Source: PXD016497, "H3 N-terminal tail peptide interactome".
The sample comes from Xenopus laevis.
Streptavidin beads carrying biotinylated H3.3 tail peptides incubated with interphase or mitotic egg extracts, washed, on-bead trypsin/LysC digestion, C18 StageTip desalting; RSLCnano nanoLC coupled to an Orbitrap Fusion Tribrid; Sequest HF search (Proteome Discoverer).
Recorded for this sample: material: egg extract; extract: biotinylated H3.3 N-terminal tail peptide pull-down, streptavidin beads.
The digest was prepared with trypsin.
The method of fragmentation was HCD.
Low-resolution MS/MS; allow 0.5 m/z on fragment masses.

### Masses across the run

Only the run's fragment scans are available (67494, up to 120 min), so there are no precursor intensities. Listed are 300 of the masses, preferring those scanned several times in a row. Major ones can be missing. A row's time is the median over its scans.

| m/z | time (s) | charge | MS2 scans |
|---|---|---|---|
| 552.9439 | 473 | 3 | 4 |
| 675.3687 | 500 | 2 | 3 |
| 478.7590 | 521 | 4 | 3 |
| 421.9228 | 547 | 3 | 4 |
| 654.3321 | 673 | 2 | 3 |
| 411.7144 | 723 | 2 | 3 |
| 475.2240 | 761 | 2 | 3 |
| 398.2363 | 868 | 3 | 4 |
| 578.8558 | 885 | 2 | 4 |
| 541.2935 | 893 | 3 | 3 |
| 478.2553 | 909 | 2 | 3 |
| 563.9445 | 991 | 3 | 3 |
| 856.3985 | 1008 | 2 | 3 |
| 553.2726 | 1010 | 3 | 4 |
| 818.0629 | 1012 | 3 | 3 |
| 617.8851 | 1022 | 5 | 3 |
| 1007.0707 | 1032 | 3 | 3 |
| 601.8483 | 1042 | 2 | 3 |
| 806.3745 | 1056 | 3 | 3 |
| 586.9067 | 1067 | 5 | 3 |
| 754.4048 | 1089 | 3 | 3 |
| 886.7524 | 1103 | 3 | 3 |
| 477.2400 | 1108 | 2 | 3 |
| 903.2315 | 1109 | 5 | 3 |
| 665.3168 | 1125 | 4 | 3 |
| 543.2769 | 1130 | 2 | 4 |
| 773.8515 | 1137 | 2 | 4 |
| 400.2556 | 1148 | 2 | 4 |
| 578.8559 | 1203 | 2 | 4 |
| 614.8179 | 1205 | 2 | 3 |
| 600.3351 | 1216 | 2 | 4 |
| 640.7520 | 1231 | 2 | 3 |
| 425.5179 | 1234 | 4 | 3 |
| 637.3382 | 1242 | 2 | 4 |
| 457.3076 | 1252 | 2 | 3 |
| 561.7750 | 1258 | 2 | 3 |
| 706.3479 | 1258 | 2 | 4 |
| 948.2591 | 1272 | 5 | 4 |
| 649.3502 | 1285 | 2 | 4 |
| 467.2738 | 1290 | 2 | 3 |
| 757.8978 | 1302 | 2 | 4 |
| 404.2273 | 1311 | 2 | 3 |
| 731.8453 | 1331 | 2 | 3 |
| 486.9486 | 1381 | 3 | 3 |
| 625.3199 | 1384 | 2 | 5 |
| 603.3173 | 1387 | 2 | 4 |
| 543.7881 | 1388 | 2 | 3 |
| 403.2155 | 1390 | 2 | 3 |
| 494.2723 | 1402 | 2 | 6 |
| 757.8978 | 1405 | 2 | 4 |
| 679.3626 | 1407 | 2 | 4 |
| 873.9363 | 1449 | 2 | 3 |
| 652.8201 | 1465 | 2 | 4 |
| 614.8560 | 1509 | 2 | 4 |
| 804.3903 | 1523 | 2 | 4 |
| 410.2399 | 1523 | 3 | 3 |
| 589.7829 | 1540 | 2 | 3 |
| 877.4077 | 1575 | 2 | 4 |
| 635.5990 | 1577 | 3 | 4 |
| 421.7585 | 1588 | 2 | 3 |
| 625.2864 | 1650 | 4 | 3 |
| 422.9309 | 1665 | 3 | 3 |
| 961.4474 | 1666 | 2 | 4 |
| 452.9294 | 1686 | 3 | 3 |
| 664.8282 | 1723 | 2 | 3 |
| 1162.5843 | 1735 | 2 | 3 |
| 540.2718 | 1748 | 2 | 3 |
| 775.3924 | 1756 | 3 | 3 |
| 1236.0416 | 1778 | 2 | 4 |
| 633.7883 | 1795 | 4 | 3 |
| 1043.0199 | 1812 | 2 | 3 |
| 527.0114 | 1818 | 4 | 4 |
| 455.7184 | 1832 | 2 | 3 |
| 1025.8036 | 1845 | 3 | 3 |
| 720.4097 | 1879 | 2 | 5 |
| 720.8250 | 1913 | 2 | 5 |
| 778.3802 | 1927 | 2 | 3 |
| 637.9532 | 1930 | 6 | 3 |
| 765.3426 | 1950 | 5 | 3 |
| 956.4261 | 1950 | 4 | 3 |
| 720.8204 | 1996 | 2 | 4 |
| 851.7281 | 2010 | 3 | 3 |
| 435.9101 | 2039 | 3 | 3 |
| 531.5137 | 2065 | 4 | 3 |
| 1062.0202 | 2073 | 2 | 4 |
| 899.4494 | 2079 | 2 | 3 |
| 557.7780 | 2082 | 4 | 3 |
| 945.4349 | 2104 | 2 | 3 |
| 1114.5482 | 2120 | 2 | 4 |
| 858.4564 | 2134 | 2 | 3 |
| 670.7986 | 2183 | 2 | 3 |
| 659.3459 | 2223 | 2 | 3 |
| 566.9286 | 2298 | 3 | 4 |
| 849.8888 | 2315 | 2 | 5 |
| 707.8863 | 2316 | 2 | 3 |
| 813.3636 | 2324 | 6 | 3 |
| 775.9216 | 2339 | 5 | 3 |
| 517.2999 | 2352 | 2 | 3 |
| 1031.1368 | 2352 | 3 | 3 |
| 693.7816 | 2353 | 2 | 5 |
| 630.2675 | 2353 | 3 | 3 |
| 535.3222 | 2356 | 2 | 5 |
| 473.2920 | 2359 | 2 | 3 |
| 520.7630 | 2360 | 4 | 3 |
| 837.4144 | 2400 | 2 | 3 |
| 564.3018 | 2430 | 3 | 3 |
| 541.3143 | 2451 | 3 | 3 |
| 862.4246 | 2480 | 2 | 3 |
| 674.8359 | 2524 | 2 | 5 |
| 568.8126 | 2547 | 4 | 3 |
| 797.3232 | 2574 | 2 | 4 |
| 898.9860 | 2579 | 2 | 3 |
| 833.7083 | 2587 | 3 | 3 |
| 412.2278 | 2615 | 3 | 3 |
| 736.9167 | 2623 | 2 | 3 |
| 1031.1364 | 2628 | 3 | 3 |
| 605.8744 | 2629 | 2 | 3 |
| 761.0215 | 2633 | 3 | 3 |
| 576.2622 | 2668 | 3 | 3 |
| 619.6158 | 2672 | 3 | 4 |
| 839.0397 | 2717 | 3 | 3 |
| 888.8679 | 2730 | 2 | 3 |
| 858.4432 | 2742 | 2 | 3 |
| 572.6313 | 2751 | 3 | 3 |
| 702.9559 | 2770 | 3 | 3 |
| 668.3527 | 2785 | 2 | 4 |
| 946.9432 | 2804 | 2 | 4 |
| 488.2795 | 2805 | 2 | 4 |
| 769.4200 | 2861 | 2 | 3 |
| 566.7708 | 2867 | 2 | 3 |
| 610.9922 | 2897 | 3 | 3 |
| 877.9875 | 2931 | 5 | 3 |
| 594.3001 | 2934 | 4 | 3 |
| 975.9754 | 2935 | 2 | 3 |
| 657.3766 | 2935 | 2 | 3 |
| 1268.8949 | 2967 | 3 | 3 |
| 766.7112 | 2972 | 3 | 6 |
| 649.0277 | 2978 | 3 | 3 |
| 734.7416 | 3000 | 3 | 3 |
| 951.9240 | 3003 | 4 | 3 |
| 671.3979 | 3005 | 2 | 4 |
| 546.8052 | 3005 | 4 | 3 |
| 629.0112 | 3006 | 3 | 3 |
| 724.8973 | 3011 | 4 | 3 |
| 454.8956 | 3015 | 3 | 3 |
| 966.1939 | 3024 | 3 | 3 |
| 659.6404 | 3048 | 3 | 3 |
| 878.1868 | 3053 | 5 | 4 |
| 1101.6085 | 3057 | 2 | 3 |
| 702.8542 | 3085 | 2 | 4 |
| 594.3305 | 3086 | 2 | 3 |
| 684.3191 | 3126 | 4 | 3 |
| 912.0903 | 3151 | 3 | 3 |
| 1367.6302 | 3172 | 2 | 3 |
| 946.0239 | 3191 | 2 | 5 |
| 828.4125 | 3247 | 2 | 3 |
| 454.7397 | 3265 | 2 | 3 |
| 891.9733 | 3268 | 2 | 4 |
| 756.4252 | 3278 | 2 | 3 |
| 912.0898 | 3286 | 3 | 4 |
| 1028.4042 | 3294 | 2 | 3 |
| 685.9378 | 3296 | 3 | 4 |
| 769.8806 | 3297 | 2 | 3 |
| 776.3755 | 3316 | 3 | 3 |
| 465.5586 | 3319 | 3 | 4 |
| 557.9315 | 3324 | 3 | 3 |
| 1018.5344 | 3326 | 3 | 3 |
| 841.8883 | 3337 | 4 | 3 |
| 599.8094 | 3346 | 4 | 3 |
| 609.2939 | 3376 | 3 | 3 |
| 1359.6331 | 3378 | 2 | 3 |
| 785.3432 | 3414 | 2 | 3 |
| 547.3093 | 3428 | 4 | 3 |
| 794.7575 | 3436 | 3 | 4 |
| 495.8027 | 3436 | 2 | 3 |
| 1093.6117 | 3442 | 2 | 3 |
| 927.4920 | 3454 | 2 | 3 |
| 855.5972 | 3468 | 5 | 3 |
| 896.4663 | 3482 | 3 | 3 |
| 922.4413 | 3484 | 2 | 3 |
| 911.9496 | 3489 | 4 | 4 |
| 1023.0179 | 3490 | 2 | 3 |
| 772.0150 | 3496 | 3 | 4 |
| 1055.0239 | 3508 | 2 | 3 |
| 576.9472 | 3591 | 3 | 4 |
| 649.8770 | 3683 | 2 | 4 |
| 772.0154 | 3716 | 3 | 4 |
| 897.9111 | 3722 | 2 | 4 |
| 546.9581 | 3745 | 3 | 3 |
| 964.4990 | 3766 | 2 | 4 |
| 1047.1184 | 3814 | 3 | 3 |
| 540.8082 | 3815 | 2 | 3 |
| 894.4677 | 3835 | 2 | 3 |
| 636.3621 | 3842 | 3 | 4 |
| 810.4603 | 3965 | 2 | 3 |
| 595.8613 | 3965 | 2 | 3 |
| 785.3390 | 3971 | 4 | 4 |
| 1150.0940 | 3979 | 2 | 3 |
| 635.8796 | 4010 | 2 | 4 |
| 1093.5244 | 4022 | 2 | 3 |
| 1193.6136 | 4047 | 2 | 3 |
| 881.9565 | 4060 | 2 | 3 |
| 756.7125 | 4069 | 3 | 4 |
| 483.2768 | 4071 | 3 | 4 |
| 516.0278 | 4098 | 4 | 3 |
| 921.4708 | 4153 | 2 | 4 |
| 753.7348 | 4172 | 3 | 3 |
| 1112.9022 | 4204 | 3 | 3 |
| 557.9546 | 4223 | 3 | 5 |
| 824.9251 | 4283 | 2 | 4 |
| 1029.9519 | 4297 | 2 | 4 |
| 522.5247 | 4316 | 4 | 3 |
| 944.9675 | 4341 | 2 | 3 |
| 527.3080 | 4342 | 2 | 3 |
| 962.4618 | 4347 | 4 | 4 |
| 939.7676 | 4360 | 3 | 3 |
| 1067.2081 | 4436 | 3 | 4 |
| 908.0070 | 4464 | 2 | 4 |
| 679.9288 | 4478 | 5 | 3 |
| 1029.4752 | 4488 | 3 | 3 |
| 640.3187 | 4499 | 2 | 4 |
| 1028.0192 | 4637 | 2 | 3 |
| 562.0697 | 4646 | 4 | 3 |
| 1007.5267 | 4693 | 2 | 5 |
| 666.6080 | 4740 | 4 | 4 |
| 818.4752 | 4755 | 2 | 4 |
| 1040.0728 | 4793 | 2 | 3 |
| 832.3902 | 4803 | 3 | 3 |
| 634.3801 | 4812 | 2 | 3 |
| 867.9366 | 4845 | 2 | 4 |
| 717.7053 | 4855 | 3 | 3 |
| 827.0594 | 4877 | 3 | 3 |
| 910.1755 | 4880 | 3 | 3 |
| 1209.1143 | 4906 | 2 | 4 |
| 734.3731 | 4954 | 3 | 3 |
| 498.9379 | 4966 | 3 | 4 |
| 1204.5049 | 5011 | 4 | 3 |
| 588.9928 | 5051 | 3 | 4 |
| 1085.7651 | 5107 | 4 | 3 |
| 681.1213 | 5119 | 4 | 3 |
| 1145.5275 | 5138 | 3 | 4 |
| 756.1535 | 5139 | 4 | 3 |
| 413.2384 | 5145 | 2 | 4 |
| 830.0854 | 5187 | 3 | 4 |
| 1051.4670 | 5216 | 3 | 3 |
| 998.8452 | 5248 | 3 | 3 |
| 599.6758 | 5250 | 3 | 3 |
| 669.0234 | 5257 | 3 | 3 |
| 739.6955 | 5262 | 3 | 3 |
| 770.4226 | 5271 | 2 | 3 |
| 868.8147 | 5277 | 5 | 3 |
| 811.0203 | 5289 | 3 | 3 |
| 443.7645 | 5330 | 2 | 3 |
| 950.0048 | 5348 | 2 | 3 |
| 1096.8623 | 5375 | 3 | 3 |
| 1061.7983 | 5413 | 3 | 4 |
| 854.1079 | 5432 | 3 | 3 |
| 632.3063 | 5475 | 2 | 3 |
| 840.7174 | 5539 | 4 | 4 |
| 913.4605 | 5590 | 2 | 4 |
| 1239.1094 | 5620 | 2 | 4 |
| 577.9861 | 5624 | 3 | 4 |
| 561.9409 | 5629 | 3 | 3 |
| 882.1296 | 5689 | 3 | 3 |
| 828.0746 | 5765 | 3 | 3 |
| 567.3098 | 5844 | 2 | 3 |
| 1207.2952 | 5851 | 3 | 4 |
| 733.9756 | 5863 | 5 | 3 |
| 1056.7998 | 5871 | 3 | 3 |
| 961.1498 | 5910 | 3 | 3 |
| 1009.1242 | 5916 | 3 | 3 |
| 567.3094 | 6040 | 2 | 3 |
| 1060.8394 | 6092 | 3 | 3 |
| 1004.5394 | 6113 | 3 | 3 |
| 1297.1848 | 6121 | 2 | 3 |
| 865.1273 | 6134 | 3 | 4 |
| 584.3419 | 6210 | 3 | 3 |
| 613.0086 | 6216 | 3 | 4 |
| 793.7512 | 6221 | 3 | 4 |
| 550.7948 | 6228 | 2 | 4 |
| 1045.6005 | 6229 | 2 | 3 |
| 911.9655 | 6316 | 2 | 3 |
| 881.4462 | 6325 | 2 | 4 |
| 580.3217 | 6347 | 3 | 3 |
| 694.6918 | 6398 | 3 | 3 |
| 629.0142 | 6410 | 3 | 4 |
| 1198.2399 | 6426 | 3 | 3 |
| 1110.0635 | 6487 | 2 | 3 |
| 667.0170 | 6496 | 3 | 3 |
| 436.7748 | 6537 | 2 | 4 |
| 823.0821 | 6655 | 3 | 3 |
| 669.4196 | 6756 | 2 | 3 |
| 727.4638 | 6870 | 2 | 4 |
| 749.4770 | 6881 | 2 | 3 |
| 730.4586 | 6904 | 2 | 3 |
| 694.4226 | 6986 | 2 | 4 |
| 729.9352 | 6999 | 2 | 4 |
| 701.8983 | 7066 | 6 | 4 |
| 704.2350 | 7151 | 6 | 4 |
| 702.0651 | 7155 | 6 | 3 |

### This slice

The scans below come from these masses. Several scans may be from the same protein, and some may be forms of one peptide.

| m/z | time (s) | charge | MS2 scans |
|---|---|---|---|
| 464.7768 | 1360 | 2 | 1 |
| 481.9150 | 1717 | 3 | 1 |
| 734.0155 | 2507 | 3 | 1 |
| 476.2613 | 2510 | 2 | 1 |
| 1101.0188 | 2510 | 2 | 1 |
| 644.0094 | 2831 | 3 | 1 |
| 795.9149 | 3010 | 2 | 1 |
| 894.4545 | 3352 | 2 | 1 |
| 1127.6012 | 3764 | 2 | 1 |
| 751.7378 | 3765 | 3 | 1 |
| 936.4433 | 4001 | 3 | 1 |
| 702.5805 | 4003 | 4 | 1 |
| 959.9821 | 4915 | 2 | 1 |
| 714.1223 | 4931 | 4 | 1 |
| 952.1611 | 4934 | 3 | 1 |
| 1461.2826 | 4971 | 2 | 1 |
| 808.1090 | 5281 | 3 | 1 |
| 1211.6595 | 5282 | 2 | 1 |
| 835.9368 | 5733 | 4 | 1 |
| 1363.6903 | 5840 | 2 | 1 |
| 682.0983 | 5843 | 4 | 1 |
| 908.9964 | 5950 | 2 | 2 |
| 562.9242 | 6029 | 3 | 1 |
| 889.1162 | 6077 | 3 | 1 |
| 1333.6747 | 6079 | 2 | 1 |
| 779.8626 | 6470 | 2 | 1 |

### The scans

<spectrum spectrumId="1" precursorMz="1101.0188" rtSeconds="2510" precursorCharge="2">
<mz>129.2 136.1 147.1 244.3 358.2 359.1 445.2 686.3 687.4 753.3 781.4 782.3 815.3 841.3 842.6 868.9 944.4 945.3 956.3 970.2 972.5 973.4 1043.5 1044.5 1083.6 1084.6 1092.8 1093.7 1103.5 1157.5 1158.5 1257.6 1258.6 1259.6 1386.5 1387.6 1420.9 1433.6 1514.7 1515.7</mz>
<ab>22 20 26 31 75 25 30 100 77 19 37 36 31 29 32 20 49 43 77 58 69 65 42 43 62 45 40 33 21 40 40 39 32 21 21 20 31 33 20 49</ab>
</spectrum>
Peak labels: 147.1 (y1 +K) | 358.2 (y3 +PN) | 445.2 (y4 +S) | 686.3 (y7 +PGS) | 815.3 (y8 +E) | 1157.5 (y11 +TLQ) | 781.4 (b6) | 944.4 (b7 +Y) | 1043.5 (b8 +V) | 1257.6 (b10 +TL) | 1514.7 (b12 +QE) | 129.2 (y1-H2O) | 753.3 (a6) | 136.1 (imm. Y) | 359.1 (y3 isotope) | 1258.6 (b10 isotope)
Leading candidate: VWNDEHYVTLQEPGSSPNK with an M+1 precursor
P(correct): 85%
Close rivals: VWNDEHYVTLQ(+0.98)EPGSSPNK - 10%
Either deamidation, or the instrument picked a heavier isotope.

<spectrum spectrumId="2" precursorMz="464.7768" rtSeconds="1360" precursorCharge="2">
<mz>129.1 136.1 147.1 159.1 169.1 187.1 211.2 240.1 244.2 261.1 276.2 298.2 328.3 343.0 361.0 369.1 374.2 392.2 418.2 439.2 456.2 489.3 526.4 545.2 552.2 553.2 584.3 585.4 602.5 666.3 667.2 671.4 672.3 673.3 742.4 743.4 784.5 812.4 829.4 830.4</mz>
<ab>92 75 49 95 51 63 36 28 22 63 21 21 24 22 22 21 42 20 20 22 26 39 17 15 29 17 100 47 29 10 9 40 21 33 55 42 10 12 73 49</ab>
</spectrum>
Peak labels: 147.1 (y1 +K) | 261.1 (y2 +N) | 374.2 (y3 +L) | 584.3 (y5 +PL) | 671.4 (y6 +S) | 742.4 (y7 +A) | 829.4 (y8 +S) | 187.1 (b2 +VS) | 129.1 (y1-H2O) | 812.4 (y8-NH3) | 169.1 (b2-H2O) | 240.1 (b3-H2O) | 159.1 (a2) | 244.2 (y4²⁺ or y2-NH3) | 585.4 (y5 isotope) | 672.3 (y6 isotope) | 830.4 (y8 isotope)
Leading candidate: VSASPLLNK
P(correct): 99%
Close rivals: none close

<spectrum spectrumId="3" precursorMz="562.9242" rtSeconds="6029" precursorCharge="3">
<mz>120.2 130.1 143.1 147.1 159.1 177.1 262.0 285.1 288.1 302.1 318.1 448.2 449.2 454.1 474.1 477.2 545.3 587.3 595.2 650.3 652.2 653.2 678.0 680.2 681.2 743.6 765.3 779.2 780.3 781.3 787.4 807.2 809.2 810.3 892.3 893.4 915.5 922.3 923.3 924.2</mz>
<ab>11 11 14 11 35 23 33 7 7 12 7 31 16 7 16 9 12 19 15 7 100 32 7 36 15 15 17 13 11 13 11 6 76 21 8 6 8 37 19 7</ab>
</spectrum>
Peak labels: no assignments
Leading candidate: unassigned

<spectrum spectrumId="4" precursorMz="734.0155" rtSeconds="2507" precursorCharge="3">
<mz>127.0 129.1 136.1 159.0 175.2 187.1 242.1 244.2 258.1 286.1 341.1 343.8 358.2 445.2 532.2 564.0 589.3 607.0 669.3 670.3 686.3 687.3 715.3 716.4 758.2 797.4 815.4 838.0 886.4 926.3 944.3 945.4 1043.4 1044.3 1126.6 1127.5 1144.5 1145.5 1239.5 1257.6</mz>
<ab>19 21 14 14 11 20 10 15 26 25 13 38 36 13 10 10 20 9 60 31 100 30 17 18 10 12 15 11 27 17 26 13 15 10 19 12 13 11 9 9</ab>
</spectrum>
Peak labels: 358.2 (y3 +PNK) | 445.2 (y4 +S) | 532.2 (y5 +S) | 589.3 (y6 +G) | 686.3 (y7 +P) | 343.8 (y7²⁺) | 815.4 (y8 +E) | 286.1 (b2 +VW) | 944.3 (b7) | 1043.4 (b8 +V) | 1144.5 (b9 +T) | 1257.6 (b10 +L) | 758.2 (b12²⁺ +QE) | 129.1 (y1-H2O) | 244.2 (y2-NH3) | 341.1 (y3-NH3) | 669.3 (y7-NH3) | 926.3 (b7-H2O) | 258.1 (a2) | 797.4 (y8-H2O or b13-H2O²⁺) | 1239.5 (b10-H2O or y12-NH3) | 136.1 (imm. Y) | 159.0 (imm. W) | 670.3 (y7-NH3 isotope) | 687.3 (y7 isotope) | 945.4 (b7 isotope) | 1044.3 (b8 isotope) | 1145.5 (b9 isotope)
Leading candidate: VWNDEHYVTLQEPGSSPNK
P(correct): 99%
Close rivals: none close

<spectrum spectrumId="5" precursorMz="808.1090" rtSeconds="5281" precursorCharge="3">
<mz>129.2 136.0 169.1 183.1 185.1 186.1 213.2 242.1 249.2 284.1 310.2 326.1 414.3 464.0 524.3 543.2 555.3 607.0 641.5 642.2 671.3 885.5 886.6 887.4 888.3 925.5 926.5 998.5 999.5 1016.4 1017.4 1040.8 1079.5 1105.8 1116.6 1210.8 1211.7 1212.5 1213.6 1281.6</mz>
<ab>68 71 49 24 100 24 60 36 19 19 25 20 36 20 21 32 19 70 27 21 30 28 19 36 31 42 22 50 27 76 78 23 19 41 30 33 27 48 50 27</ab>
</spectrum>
Peak labels: 310.2 (y2 +YK) | 524.3 (y4 +TL) | 671.3 (y5 +F) | 887.4 (y7 +TD) | 1016.4 (y8 +E) | 1212.5 (y10 +PV) | 607.0 (y10²⁺) | 1105.8 (y19²⁺) | 213.2 (b2 +VI) | 326.1 (b3 +L) | 555.3 (b5 +QT) | 925.5 (b8 +LKE) | 185.1 (a2) | 136.0 (imm. Y) | 926.5 (b8 isotope)
Leading candidate: VILQTLKEVADPVETDFTLYK
P(correct): 99%
Close rivals: none close

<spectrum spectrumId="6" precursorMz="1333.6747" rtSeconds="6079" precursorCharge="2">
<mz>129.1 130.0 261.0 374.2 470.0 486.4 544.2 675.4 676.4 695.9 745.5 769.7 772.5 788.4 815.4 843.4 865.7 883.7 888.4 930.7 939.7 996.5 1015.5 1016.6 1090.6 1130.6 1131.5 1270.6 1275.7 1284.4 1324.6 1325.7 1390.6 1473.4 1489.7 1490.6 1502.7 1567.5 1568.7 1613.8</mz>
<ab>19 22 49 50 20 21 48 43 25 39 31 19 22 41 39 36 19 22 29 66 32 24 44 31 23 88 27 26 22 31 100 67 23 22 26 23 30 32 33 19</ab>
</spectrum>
Peak labels: 261.0 (y2 +NK) | 374.2 (y3 +L) | 544.2 (y5 +GI) | 675.4 (y6 +M) | 788.4 (y7 +L) | 1275.7 (y12) | 883.7 (y16²⁺) | 772.5 (b6) | 843.4 (b7 +A) | 1015.5 (b9 +GD) | 1130.6 (b10 +D) | 1390.6 (b12 +ME) | 695.9 (b12²⁺) | 1489.7 (b13 +V) | 745.5 (b13²⁺) | 996.5 (b18²⁺) | 130.0 (y1-NH3) | 129.1 (a1 or y1-H2O) | 1016.6 (b9 isotope) | 1131.5 (b10 isotope) | 1490.6 (b13 isotope)
Leading candidate: RLFNQLAGDDMEVSATELMGILNK with an M+1 precursor
P(correct): 99%
Close rivals: none close

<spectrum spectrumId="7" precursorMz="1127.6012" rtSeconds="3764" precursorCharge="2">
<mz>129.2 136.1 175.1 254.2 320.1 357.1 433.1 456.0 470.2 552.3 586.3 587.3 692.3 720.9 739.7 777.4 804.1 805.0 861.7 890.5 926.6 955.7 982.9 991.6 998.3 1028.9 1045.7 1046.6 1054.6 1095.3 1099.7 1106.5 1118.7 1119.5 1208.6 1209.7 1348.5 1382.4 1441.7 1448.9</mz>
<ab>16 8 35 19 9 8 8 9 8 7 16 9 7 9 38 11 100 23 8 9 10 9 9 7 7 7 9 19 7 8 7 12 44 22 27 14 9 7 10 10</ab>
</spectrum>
Peak labels: 175.1 (y1 +R) | 586.3 (y5) | 926.6 (y8 +NPE) | 1208.6 (y11 +PNA) | 739.7 (y13²⁺ +IR) | 804.1 (y14²⁺ +E) | 861.7 (y15²⁺ +D) | 320.1 (b3 +YGV) | 1441.7 (b13) | 1045.7 (b9 or y19²⁺) | 1209.7 (y11 isotope)
Leading candidate: YGVVLDEIRPNANPELQAVR with an M+1 precursor
P(correct): 98%
Close rivals: none close

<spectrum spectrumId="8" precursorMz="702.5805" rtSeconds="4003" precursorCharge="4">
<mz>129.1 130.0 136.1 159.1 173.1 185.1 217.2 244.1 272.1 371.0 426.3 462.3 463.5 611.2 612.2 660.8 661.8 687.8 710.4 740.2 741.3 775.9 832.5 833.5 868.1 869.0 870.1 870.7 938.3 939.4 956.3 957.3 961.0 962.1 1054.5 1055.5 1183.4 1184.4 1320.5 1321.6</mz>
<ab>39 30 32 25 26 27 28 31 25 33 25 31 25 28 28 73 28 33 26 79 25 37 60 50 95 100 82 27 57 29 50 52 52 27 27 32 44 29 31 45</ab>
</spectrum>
Peak labels: 462.3 (y4) | 1054.5 (y9) | 1183.4 (y10 +E) | 1320.5 (y11 +H) | 660.8 (y11²⁺) | 710.4 (y12²⁺ +V) | 775.9 (y13²⁺ +M) | 832.5 (y14²⁺ +L) | 868.1 (y15²⁺ +A) | 961.0 (y17²⁺ +SV) | 129.1 (y1-H2O) | 611.2 (b6-H2O) | 740.2 (b7-H2O) | 956.3 (b9-H2O) | 957.3 (b9-NH3) | 1055.5 (b10-H2O) | 173.1 (a2) | 741.3 (b7-H2O isotope) | 1184.4 (y10 isotope)
Leading candidate: EAGTRNEESVALMVHEEFGQMSLDK
P(correct): 99%
Close rivals: none close

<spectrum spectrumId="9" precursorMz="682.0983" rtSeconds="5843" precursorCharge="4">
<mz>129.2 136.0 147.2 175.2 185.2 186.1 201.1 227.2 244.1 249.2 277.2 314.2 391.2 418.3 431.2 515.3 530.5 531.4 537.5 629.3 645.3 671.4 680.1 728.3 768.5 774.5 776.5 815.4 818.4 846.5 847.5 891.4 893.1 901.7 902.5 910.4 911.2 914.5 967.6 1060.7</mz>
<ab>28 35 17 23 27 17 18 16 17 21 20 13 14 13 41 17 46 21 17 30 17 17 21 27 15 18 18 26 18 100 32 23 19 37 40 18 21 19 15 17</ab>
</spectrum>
Peak labels: 175.2 (y1 +R) | 431.2 (y4 +GAQ) | 530.5 (y5 +V) | 629.3 (y6 +V) | 728.3 (y7 +V) | 891.4 (y8 +Y) | 680.1 (y12²⁺) | 846.5 (y15²⁺ +GFE) | 910.4 (y16²⁺ +Q) | 645.3 (y17³⁺ +I) | 277.2 (b2 +IY) | 391.2 (b3 +N) | 901.7 (y16-H2O²⁺) | 249.2 (a2) | 136.0 (imm. Y) | 531.4 (y5 isotope)
Leading candidate: IYNVFGVIQGFEQSDHYVVVGAQR
P(correct): 99%
Close rivals: none close

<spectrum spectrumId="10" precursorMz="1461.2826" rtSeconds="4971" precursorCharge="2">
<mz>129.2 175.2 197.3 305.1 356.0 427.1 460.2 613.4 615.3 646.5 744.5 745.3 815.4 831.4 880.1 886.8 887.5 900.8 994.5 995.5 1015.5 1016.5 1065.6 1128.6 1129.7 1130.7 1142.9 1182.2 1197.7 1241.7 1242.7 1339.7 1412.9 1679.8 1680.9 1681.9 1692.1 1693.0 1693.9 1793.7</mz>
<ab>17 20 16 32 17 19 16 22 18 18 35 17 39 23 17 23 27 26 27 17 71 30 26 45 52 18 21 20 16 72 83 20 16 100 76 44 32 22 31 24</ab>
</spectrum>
Peak labels: 305.1 (y3 +TGK) | 744.5 (y8) | 831.4 (y9 +S) | 994.5 (y10 +Y) | 1065.6 (y11 +A) | 1679.8 (y17) | 427.1 (b4) | 1015.5 (b9) | 1128.6 (b10 +I) | 1241.7 (b11 +L) | 129.2 (y1-H2O) | 745.3 (y8 isotope) | 995.5 (y10 isotope) | 1016.5 (b9 isotope) | 1680.9 (y17 isotope)
Leading candidate: VTLLSDKEEILPPSAYVAYSPAATVTGK with an M+1 precursor
P(correct): 90%
Close rivals: none close

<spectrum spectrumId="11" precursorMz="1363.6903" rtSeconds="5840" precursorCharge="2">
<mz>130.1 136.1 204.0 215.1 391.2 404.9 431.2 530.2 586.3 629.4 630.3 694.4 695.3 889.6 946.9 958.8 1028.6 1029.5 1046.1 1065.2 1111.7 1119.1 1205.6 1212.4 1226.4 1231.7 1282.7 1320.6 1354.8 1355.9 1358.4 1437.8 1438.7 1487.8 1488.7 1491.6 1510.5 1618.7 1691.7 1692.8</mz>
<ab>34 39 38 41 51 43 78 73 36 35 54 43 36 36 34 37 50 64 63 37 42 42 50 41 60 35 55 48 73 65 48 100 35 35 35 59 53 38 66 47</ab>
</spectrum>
Peak labels: 431.2 (y4) | 530.2 (y5 +V) | 629.4 (y6 +V) | 1028.6 (y9 +HYV) | 1358.4 (y12 +QSD) | 1487.8 (y13 +E) | 1691.7 (y15 +GF) | 391.2 (b3 +IYN) | 694.4 (b6 +VFG) | 136.1 (imm. Y) | 1488.7 (y13 isotope) | 1692.8 (y15 isotope)
Leading candidate: IYNVFGVIQGFEQSDHYVVVGAQR with an M+1 precursor
P(correct): 85%
Close rivals: none close

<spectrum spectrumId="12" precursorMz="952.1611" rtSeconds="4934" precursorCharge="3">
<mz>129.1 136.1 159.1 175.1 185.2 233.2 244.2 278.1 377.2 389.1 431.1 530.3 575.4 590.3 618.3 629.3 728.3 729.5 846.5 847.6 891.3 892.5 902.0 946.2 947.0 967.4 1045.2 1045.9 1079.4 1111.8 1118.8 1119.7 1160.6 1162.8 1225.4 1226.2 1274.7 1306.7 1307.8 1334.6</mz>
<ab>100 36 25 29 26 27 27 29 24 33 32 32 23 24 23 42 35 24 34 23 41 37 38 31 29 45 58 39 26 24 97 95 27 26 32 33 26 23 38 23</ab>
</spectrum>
Peak labels: 175.1 (y1 +R) | 431.1 (y4 +GAQ) | 530.3 (y5 +V) | 629.3 (y6 +V) | 728.3 (y7 +V) | 891.3 (y8 +Y) | 846.5 (y15²⁺) | 967.4 (y17²⁺ +IQ) | 1045.2 (y19²⁺ +GV) | 1118.8 (y20²⁺ +F) | 1225.4 (y22²⁺ +NV) | 1306.7 (y23²⁺ +Y) | 618.3 (b5) | 1162.8 (b20²⁺) | 377.2 (a3) | 590.3 (a5) | 136.1 (imm. Y)
Leading candidate: KIYNVFGVIQGFEQSDHYVVVGAQR with an M+1 precursor
P(correct): 99%
Close rivals: none close

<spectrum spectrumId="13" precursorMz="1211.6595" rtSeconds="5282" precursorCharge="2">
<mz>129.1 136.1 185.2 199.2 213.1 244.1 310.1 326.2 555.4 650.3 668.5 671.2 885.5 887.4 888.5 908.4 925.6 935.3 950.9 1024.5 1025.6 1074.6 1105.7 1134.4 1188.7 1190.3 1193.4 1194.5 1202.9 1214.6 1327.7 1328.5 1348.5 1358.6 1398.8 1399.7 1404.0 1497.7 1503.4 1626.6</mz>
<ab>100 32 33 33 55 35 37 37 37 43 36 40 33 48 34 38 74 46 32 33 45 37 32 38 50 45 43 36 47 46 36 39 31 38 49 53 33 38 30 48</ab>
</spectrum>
Same neutral mass as scan 5, in a different charge state and at about the same time. The peaks in common include scan 5's b2, b3, b5, b8, y2, y5, y7 and y19²⁺.
Peak labels: 310.1 (y2 +YK) | 671.2 (y5 +FTL) | 887.4 (y7 +TD) | 1327.7 (y11) | 1398.8 (y12 +A) | 1497.7 (y13 +V) | 1626.6 (y14 +E) | 1105.7 (y19²⁺) | 213.1 (b2 +VI) | 326.2 (b3 +L) | 555.4 (b5 +QT) | 668.5 (b6 +L) | 925.6 (b8 +KE) | 1024.5 (b9 +V) | 129.1 (y1-H2O) | 650.3 (b6-H2O) | 185.2 (a2) | 1202.9 (precursor-H2O²⁺) | 136.1 (imm. Y) | 888.5 (y7 isotope) | 1399.7 (y12 isotope)
Leading candidate: VILQTLKEVADPVETDFTLYK
P(correct): 99%
Close rivals: none close

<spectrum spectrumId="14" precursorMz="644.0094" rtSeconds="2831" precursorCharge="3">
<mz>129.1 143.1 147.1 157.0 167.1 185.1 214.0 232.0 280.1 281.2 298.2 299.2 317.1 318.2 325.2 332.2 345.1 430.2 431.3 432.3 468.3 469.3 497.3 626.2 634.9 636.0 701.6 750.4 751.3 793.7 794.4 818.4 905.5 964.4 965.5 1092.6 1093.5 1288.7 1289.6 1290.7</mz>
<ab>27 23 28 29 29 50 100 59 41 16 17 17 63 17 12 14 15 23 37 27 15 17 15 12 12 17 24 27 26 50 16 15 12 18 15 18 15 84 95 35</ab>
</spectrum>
Peak labels: 147.1 (y1 +K) | 332.2 (y3 +GK) | 167.1 (y3²⁺) | 750.4 (y7) | 964.4 (y9 +TI) | 1092.6 (y10 +Q) | 1288.7 (y12 +PV) | 701.6 (y13²⁺ +I) | 468.3 (y13³⁺) | 497.3 (y14³⁺ +S) | 793.7 (y15²⁺ +P) | 232.0 (b3 +SSG) | 345.1 (b4 +L) | 129.1 (y1-H2O) | 636.0 (y12-H2O²⁺) | 157.0 (b2-H2O) | 214.0 (b3-H2O) | 317.1 (a4) | 430.2 (y4-NH3 or y12³⁺) | 1093.5 (y10 isotope)
Leading candidate: SSGLPSIPVQTISSEDGKK
P(correct): 99%
Close rivals: none close

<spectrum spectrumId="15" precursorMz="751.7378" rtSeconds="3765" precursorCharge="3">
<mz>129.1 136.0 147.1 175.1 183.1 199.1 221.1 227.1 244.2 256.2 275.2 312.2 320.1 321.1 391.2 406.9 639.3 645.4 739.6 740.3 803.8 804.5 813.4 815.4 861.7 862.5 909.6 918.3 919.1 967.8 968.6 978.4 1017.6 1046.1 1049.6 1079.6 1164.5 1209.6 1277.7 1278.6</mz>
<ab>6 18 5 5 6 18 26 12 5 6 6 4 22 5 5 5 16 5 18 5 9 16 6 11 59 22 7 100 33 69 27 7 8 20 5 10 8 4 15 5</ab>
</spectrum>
Peak labels: 175.1 (y1 +R) | 406.9 (y7²⁺) | 739.6 (y13²⁺) | 803.8 (y14²⁺ +E) | 861.7 (y15²⁺ +D) | 918.3 (y16²⁺ +L) | 967.8 (y17²⁺ +V) | 645.4 (y17³⁺) | 221.1 (b2 +YG) | 320.1 (b3 +V) | 256.2 (y2-H2O) | 391.2 (a4) | 136.0 (imm. Y)
Leading candidate: YGVVLDEIRPNANPELQAVR
P(correct): 90%
Close rivals: none close

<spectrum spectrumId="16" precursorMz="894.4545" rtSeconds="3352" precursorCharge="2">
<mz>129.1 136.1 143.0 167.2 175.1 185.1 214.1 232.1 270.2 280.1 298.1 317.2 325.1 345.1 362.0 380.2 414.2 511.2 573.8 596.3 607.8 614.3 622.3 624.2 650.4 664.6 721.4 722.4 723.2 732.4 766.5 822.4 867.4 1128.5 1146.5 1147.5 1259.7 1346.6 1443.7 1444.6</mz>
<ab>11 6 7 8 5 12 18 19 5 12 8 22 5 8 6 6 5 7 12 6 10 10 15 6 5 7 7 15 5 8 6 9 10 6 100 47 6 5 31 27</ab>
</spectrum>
Peak labels: 622.3 (y6) | 822.4 (y8 +TV) | 1146.5 (y11 +PVQ) | 573.8 (y11²⁺) | 1259.7 (y12 +I) | 1346.6 (y13 +S) | 1443.7 (y14 +P) | 175.1 (b2 +SS) | 232.1 (b3 +G) | 345.1 (b4 +L) | 129.1 (y1-H2O) | 1128.5 (y11-H2O) | 214.1 (b3-H2O) | 511.2 (b6-H2O) | 624.2 (b7-H2O) | 317.2 (a4) | 414.2 (a5) | 614.3 (a7) | 722.4 (y14²⁺ or b8-NH3) | 1147.5 (y11 isotope) | 1444.6 (y14 isotope)
Leading candidate: SSGLPSIPVQTVSSEDGK
P(correct): 99%
Close rivals: none close

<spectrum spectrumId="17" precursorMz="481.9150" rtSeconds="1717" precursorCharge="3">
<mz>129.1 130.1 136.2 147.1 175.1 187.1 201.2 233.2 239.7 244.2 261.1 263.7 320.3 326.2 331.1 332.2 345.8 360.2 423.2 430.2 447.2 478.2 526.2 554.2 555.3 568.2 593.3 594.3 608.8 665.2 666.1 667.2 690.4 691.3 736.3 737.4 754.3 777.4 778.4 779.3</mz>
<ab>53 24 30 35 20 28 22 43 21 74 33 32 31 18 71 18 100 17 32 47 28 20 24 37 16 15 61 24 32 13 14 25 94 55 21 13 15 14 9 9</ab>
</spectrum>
Peak labels: 147.1 (y1 +K) | 244.2 (y2 +P) | 331.1 (y3 +S) | 430.2 (y4 +V) | 593.3 (y5 +Y) | 690.4 (y6 +P) | 345.8 (y6²⁺) | 777.4 (y7 +S) | 608.8 (y11²⁺) | 423.2 (b4) | 554.2 (b5 +M) | 667.2 (b6 +L) | 754.3 (b7 +S) | 129.1 (y1-H2O) | 201.2 (a2) | 136.2 (imm. Y) | 555.3 (b5 isotope) | 594.3 (y5 isotope) | 691.3 (y6 isotope) | 778.4 (y7 isotope)
Leading candidate: VEHGMLSPYVSPK
P(correct): 99%
Close rivals: none close

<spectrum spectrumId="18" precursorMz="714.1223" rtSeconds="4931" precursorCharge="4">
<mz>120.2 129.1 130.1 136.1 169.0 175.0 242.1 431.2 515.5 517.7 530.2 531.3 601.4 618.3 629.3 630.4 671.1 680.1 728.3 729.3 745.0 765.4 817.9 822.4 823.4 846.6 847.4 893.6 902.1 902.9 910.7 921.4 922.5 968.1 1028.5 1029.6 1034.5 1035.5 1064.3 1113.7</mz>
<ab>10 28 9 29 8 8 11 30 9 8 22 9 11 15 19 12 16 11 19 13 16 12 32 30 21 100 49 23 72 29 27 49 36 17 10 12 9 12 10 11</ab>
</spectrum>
Compared with scan 9, the neutral mass is about 128.10 Da heavier. Shared peaks include scan 9's y1, y4, y5, y6, y7, y12²⁺, y15²⁺ and y16²⁺.
Peak labels: 175.0 (y1 +R) | 431.2 (y4 +GAQ) | 530.2 (y5 +V) | 629.3 (y6 +V) | 728.3 (y7 +V) | 1028.5 (y9 +HY) | 680.1 (y12²⁺ +QSD) | 817.9 (y14²⁺ +FE) | 846.6 (y15²⁺ +G) | 910.7 (y16²⁺ +Q) | 242.1 (b2 +KI) | 618.3 (b5 +YNV) | 765.4 (b6 +F) | 822.4 (b7 +G) | 921.4 (b8 +V) | 1034.5 (b9 +I) | 517.7 (b9²⁺) | 671.1 (y12-H2O²⁺) | 136.1 (imm. Y) | 531.3 (y5 isotope) | 922.5 (b8 isotope)
Leading candidate: KIYNVFGVIQGFEQSDHYVVVGAQR
P(correct): 99%
Close rivals: none close

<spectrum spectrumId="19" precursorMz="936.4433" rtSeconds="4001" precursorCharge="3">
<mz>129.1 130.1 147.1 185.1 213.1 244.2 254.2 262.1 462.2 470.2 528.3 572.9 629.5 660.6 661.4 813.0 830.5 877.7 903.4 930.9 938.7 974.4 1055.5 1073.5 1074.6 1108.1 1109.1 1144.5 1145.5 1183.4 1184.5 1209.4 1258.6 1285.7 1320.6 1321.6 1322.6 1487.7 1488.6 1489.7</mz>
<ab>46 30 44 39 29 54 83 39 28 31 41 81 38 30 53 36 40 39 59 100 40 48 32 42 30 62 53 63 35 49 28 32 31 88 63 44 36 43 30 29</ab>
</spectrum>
Same neutral mass as scan 8, at another charge and at about the same time. Shared peaks include that scan's y4, y10, y11 and y11²⁺.
Peak labels: 147.1 (y1 +K) | 262.1 (y2 +D) | 462.2 (y4 +SL) | 1183.4 (y10) | 1320.6 (y11 +H) | 660.6 (y11²⁺) | 974.4 (b9) | 1073.5 (b10 +V) | 1144.5 (b11 +A) | 572.9 (b11²⁺) | 629.5 (b12²⁺ +L) | 1487.7 (b14 +MV) | 813.0 (b15²⁺ +H) | 877.7 (b16²⁺ +E) | 1108.1 (b20²⁺) | 129.1 (y1-H2O) | 1055.5 (b10-H2O) | 1074.6 (b10 isotope) | 1145.5 (b11 isotope) | 1184.5 (y10 isotope) | 1321.6 (y11 isotope) | 1488.6 (b14 isotope)
Leading candidate: EAGTRNEESVALMVHEEFGQMSLDK
P(correct): 90%
Close rivals: none close

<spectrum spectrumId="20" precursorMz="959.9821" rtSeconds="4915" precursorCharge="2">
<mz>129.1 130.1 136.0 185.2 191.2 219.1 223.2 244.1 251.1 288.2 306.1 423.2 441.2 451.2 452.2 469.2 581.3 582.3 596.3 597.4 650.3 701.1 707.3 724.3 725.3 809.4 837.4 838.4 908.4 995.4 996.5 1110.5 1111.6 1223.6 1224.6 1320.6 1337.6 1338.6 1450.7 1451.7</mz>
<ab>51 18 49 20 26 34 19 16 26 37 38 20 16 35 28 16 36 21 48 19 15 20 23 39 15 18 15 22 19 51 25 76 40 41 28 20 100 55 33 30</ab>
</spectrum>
Peak labels: 452.2 (y4) | 596.3 (y6 +GS) | 724.3 (y7 +Q) | 837.4 (y8 +I) | 908.4 (y9 +A) | 995.4 (y10 +S) | 1110.5 (y11 +D) | 1223.6 (y12 +L) | 1337.6 (y13 +N) | 1450.7 (y14 +I) | 219.1 (b2 +AF) | 306.1 (b3 +S) | 469.2 (b4 +Y) | 582.3 (b5 +I) | 809.4 (b7 +NL) | 129.1 (y1-H2O) | 707.3 (y7-NH3) | 1320.6 (y13-NH3) | 288.2 (b3-H2O) | 451.2 (b4-H2O) | 191.2 (a2) | 441.2 (a4) | 136.0 (imm. Y) | 597.4 (y6 isotope) | 725.3 (y7 isotope) | 996.5 (y10 isotope) | 1111.6 (y11 isotope) | 1224.6 (y12 isotope) | 1338.6 (y13 isotope) | 1451.7 (y14 isotope)
Leading candidate: AFSYINLDSAIQGSGTFK
P(correct): 99%
Close rivals: none close

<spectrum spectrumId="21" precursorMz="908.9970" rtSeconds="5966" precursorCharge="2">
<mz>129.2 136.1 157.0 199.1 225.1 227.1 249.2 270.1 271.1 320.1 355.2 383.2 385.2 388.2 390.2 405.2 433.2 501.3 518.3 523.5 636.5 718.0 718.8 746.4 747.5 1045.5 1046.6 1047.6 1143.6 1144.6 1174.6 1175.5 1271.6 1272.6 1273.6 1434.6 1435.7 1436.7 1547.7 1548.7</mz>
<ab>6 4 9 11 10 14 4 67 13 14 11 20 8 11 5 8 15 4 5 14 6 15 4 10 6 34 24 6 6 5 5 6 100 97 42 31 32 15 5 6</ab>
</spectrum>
Peak labels: 385.2 (y3 +PLR) | 746.4 (y6 +LTF) | 1045.5 (y9 +PSD) | 523.5 (y9²⁺) | 1174.6 (y10 +E) | 1271.6 (y11 +P) | 636.5 (y11²⁺) | 1434.6 (y12 +Y) | 718.0 (y12²⁺) | 1547.7 (y13 +I) | 157.0 (b2 +GV) | 270.1 (b3 +L) | 383.2 (b4 +I) | 129.2 (a2) | 355.2 (a4) | 518.3 (a5) | 136.1 (imm. Y) | 747.5 (y6 isotope) | 1046.6 (y9 isotope) | 1272.6 (y11 isotope) | 1435.7 (y12 isotope) | 1548.7 (y13 isotope)
Leading candidate: GVLIYPEPSDLTFPLR
P(correct): 99%
Close rivals: none close

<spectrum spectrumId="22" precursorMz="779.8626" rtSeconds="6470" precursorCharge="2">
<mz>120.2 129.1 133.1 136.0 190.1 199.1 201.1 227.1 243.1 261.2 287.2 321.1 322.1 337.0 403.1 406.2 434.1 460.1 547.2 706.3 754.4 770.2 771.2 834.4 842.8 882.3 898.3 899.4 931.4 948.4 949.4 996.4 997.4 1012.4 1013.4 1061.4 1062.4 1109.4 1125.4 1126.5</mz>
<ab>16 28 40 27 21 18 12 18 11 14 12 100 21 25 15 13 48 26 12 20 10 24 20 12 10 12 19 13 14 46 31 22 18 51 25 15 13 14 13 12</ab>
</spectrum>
Peak labels: 403.1 (y5) | 460.1 (y6 +G) | 770.2 (y8 +YM(+15.99)) | 898.3 (y9 +Q) | 1012.4 (y10 +N) | 1125.4 (y11 +I) | 321.1 (b2 +(+42.01)-MF) | 434.1 (b3 +L) | 547.2 (b4 +I) | 406.2 (a3) | 120.2 (imm. F) | 136.0 (imm. Y) | 899.4 (y9 isotope) | 1013.4 (y10 isotope)
Leading candidate: (+42.01)-MFLINQYM(+15.99)GGGGGR
P(correct): 99%
Close rivals: none close

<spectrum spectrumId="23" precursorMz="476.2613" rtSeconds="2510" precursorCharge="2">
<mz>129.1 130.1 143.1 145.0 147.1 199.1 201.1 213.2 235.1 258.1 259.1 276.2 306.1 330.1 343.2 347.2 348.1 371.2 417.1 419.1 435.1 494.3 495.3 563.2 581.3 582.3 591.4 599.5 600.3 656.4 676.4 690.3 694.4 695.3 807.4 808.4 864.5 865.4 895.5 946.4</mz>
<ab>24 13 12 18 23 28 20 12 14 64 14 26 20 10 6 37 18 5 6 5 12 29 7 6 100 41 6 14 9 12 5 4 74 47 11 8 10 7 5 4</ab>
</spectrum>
Peak labels: 147.1 (y1 +K) | 276.2 (y2 +E) | 347.2 (y3 +A) | 494.3 (y4 +F) | 581.3 (y5 +S) | 694.4 (y6 +I) | 807.4 (y7 +L) | 864.5 (y8 +G) | 145.0 (b2 +SG) | 258.1 (b3 +L) | 371.2 (b4 +I) | 129.1 (y1-H2O) | 330.1 (y3-NH3) | 563.2 (y5-H2O) | 343.2 (a4) | 495.3 (y4 isotope) | 582.3 (y5 isotope) | 865.4 (y8 isotope)
Leading candidate: SGLISFAEK
P(correct): 99%
Close rivals: none close

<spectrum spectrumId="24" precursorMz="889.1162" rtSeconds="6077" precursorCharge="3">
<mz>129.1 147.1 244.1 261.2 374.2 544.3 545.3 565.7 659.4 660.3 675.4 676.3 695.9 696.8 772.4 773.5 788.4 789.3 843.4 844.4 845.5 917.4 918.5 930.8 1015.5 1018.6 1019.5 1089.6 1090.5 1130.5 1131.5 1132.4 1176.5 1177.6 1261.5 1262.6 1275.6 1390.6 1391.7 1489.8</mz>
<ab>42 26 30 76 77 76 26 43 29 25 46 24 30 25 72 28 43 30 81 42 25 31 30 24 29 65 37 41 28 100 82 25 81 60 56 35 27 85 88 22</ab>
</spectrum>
Peak labels: 147.1 (y1 +K) | 261.2 (y2 +N) | 374.2 (y3 +L) | 544.3 (y5 +GI) | 675.4 (y6 +M) | 788.4 (y7 +L) | 917.4 (y8 +E) | 1018.6 (y9 +T) | 1089.6 (y10 +A) | 1176.5 (y11 +S) | 1275.6 (y12 +V) | 659.4 (b5) | 772.4 (b6 +L) | 843.4 (b7 +A) | 1015.5 (b9 +GD) | 1130.5 (b10 +D) | 565.7 (b10²⁺) | 1261.5 (b11 +M) | 1390.6 (b12 +E) | 695.9 (b12²⁺) | 1489.8 (b13 +V) | 129.1 (a1) | 244.1 (y2-NH3 or y4²⁺) | 930.8 (b17-H2O²⁺ or b17-NH3²⁺) | 545.3 (y5 isotope) | 676.3 (y6 isotope) | 773.5 (b6 isotope) | 844.4 (b7 isotope) | 1019.5 (y9 isotope) | 1090.5 (y10 isotope) | 1131.5 (b10 isotope) | 1177.6 (y11 isotope) | 1262.6 (b11 isotope) | 1391.7 (b12 isotope)
Leading candidate: RLFNQLAGDDMEVSATELMGILNK
P(correct): 99%
Close rivals: none close

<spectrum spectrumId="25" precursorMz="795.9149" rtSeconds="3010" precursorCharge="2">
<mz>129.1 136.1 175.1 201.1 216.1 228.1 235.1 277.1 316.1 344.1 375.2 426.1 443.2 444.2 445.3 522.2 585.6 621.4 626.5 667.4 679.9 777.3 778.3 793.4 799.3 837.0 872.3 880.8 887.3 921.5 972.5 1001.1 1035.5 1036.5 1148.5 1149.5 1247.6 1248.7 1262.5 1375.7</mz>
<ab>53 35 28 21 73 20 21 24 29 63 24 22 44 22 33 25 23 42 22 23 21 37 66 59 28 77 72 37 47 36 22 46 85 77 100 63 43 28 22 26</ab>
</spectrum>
Peak labels: 175.1 (y1 +R) | 375.2 (y3 +TV) | 522.2 (y4 +F) | 621.4 (y5 +V) | 793.4 (y7 +GD) | 921.5 (y8 +Q) | 1035.5 (y9 +N) | 1148.5 (y10 +L) | 1247.6 (y11 +V) | 1375.7 (y12 +Q) | 216.1 (b2 +SQ) | 344.1 (b3 +Q) | 443.2 (b4 +V) | 426.1 (b4-NH3) | 316.1 (a3) | 1149.5 (y10 isotope) | 1248.7 (y11 isotope)
Leading candidate: SQQVLNQGDVFTVR
P(correct): 99%
Close rivals: none close

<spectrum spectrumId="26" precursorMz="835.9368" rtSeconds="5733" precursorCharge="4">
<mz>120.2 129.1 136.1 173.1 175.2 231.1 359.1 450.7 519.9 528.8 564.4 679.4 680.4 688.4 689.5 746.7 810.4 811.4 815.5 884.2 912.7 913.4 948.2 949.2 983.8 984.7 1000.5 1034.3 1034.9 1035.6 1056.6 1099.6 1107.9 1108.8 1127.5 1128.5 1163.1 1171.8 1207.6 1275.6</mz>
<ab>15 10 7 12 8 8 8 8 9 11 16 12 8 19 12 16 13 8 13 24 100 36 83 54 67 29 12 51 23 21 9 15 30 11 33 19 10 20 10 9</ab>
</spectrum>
Peak labels: 175.2 (y1 +R) | 688.4 (y5) | 1207.6 (y9) | 746.7 (y12²⁺ +LNG) | 810.4 (y13²⁺ +Q) | 884.2 (y14²⁺ +F) | 912.7 (y15²⁺ +G) | 948.2 (y16²⁺ +A) | 983.8 (y17²⁺ +A) | 1034.3 (y18²⁺ +T) | 1107.9 (y19²⁺ +F) | 1171.8 (y21²⁺ +GA) | 359.1 (b4) | 815.5 (b8) | 1056.6 (b11 +LAG) | 528.8 (b11²⁺) | 1127.5 (b12 +A) | 564.4 (b12²⁺) | 1099.6 (a12) | 1163.1 (y21-NH3²⁺ or y21-H2O²⁺) | 120.2 (imm. F) | 136.1 (imm. Y) | 1128.5 (b12 isotope)
Leading candidate: SGTIGRNELAGAFTAAGFQLNGQLYDMIIRR
P(correct): 99%
Close rivals: none close

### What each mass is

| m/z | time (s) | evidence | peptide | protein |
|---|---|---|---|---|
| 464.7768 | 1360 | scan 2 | VSASPLLNK | tfrc.L |
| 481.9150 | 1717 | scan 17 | VEHGMLSPYVSPK | tfrc.L |
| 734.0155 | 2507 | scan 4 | VWNDEHYVTLQEPGSSPNK | tfrc.L |
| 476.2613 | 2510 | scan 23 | SGLISFAEK | tfrc.L |
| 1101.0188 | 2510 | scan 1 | VWNDEHYVTLQEPGSSPNK with an M+1 precursor | tfrc.L |
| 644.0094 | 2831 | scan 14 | SSGLPSIPVQTISSEDGKK | tfrc.L |
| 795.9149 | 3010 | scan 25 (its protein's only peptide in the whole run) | SQQVLNQGDVFTVR | GRAM domain-containing protein (A0A974E1T0) (rests on one peptide) |
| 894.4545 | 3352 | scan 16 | SSGLPSIPVQTVSSEDGK | a variant or close relative of tfrc.L |
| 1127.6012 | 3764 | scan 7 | YGVVLDEIRPNANPELQAVR with an M+1 precursor | cope.S |
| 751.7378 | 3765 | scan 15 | YGVVLDEIRPNANPELQAVR | cope.S |
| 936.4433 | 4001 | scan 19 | EAGTRNEESVALMVHEEFGQMSLDK | tfrc.L |
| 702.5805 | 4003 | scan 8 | EAGTRNEESVALMVHEEFGQMSLDK | tfrc.L |
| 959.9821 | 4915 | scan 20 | AFSYINLDSAIQGSGTFK | tfrc.L |
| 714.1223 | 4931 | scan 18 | KIYNVFGVIQGFEQSDHYVVVGAQR | tfrc.L |
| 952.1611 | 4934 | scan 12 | KIYNVFGVIQGFEQSDHYVVVGAQR with an M+1 precursor | tfrc.L |
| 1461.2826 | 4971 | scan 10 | VTLLSDKEEILPPSAYVAYSPAATVTGK with an M+1 precursor | tfrc.L |
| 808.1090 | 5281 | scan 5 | VILQTLKEVADPVETDFTLYK | tfrc.L |
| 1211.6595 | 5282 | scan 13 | VILQTLKEVADPVETDFTLYK | tfrc.L |
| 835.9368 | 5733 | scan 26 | SGTIGRNELAGAFTAAGFQLNGQLYDMIIRR | capns2.L |
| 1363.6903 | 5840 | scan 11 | IYNVFGVIQGFEQSDHYVVVGAQR with an M+1 precursor | tfrc.L |
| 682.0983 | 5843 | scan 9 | IYNVFGVIQGFEQSDHYVVVGAQR | tfrc.L |
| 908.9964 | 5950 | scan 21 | GVLIYPEPSDLTFPLR | tfrc.L |
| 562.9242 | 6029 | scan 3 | unknown | - |
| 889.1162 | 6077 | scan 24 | RLFNQLAGDDMEVSATELMGILNK | capns2.L |
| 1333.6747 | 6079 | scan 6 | RLFNQLAGDDMEVSATELMGILNK with an M+1 precursor | capns2.L |
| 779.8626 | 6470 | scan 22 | (+42.01)-MFLINQYM(+15.99)GGGGGR | capns2.L |

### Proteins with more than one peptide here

- Scans 1, 2, 4, 5, 8, 9, 10, 11, 12, 13, 14, 16, 17, 18, 19, 20, 21 and 23: 13 peptides of Transferrin receptor protein 1 (tfrc.L, A0A1L8G9X7) or of its close relatives.
- Scans 6, 22, 24 and 26: 3 peptides of Calpain small subunit 1 (capns2.L, A0A1L8F971). These scans cover residues 1-14, 63-86 and 146-176 of its 228 residues.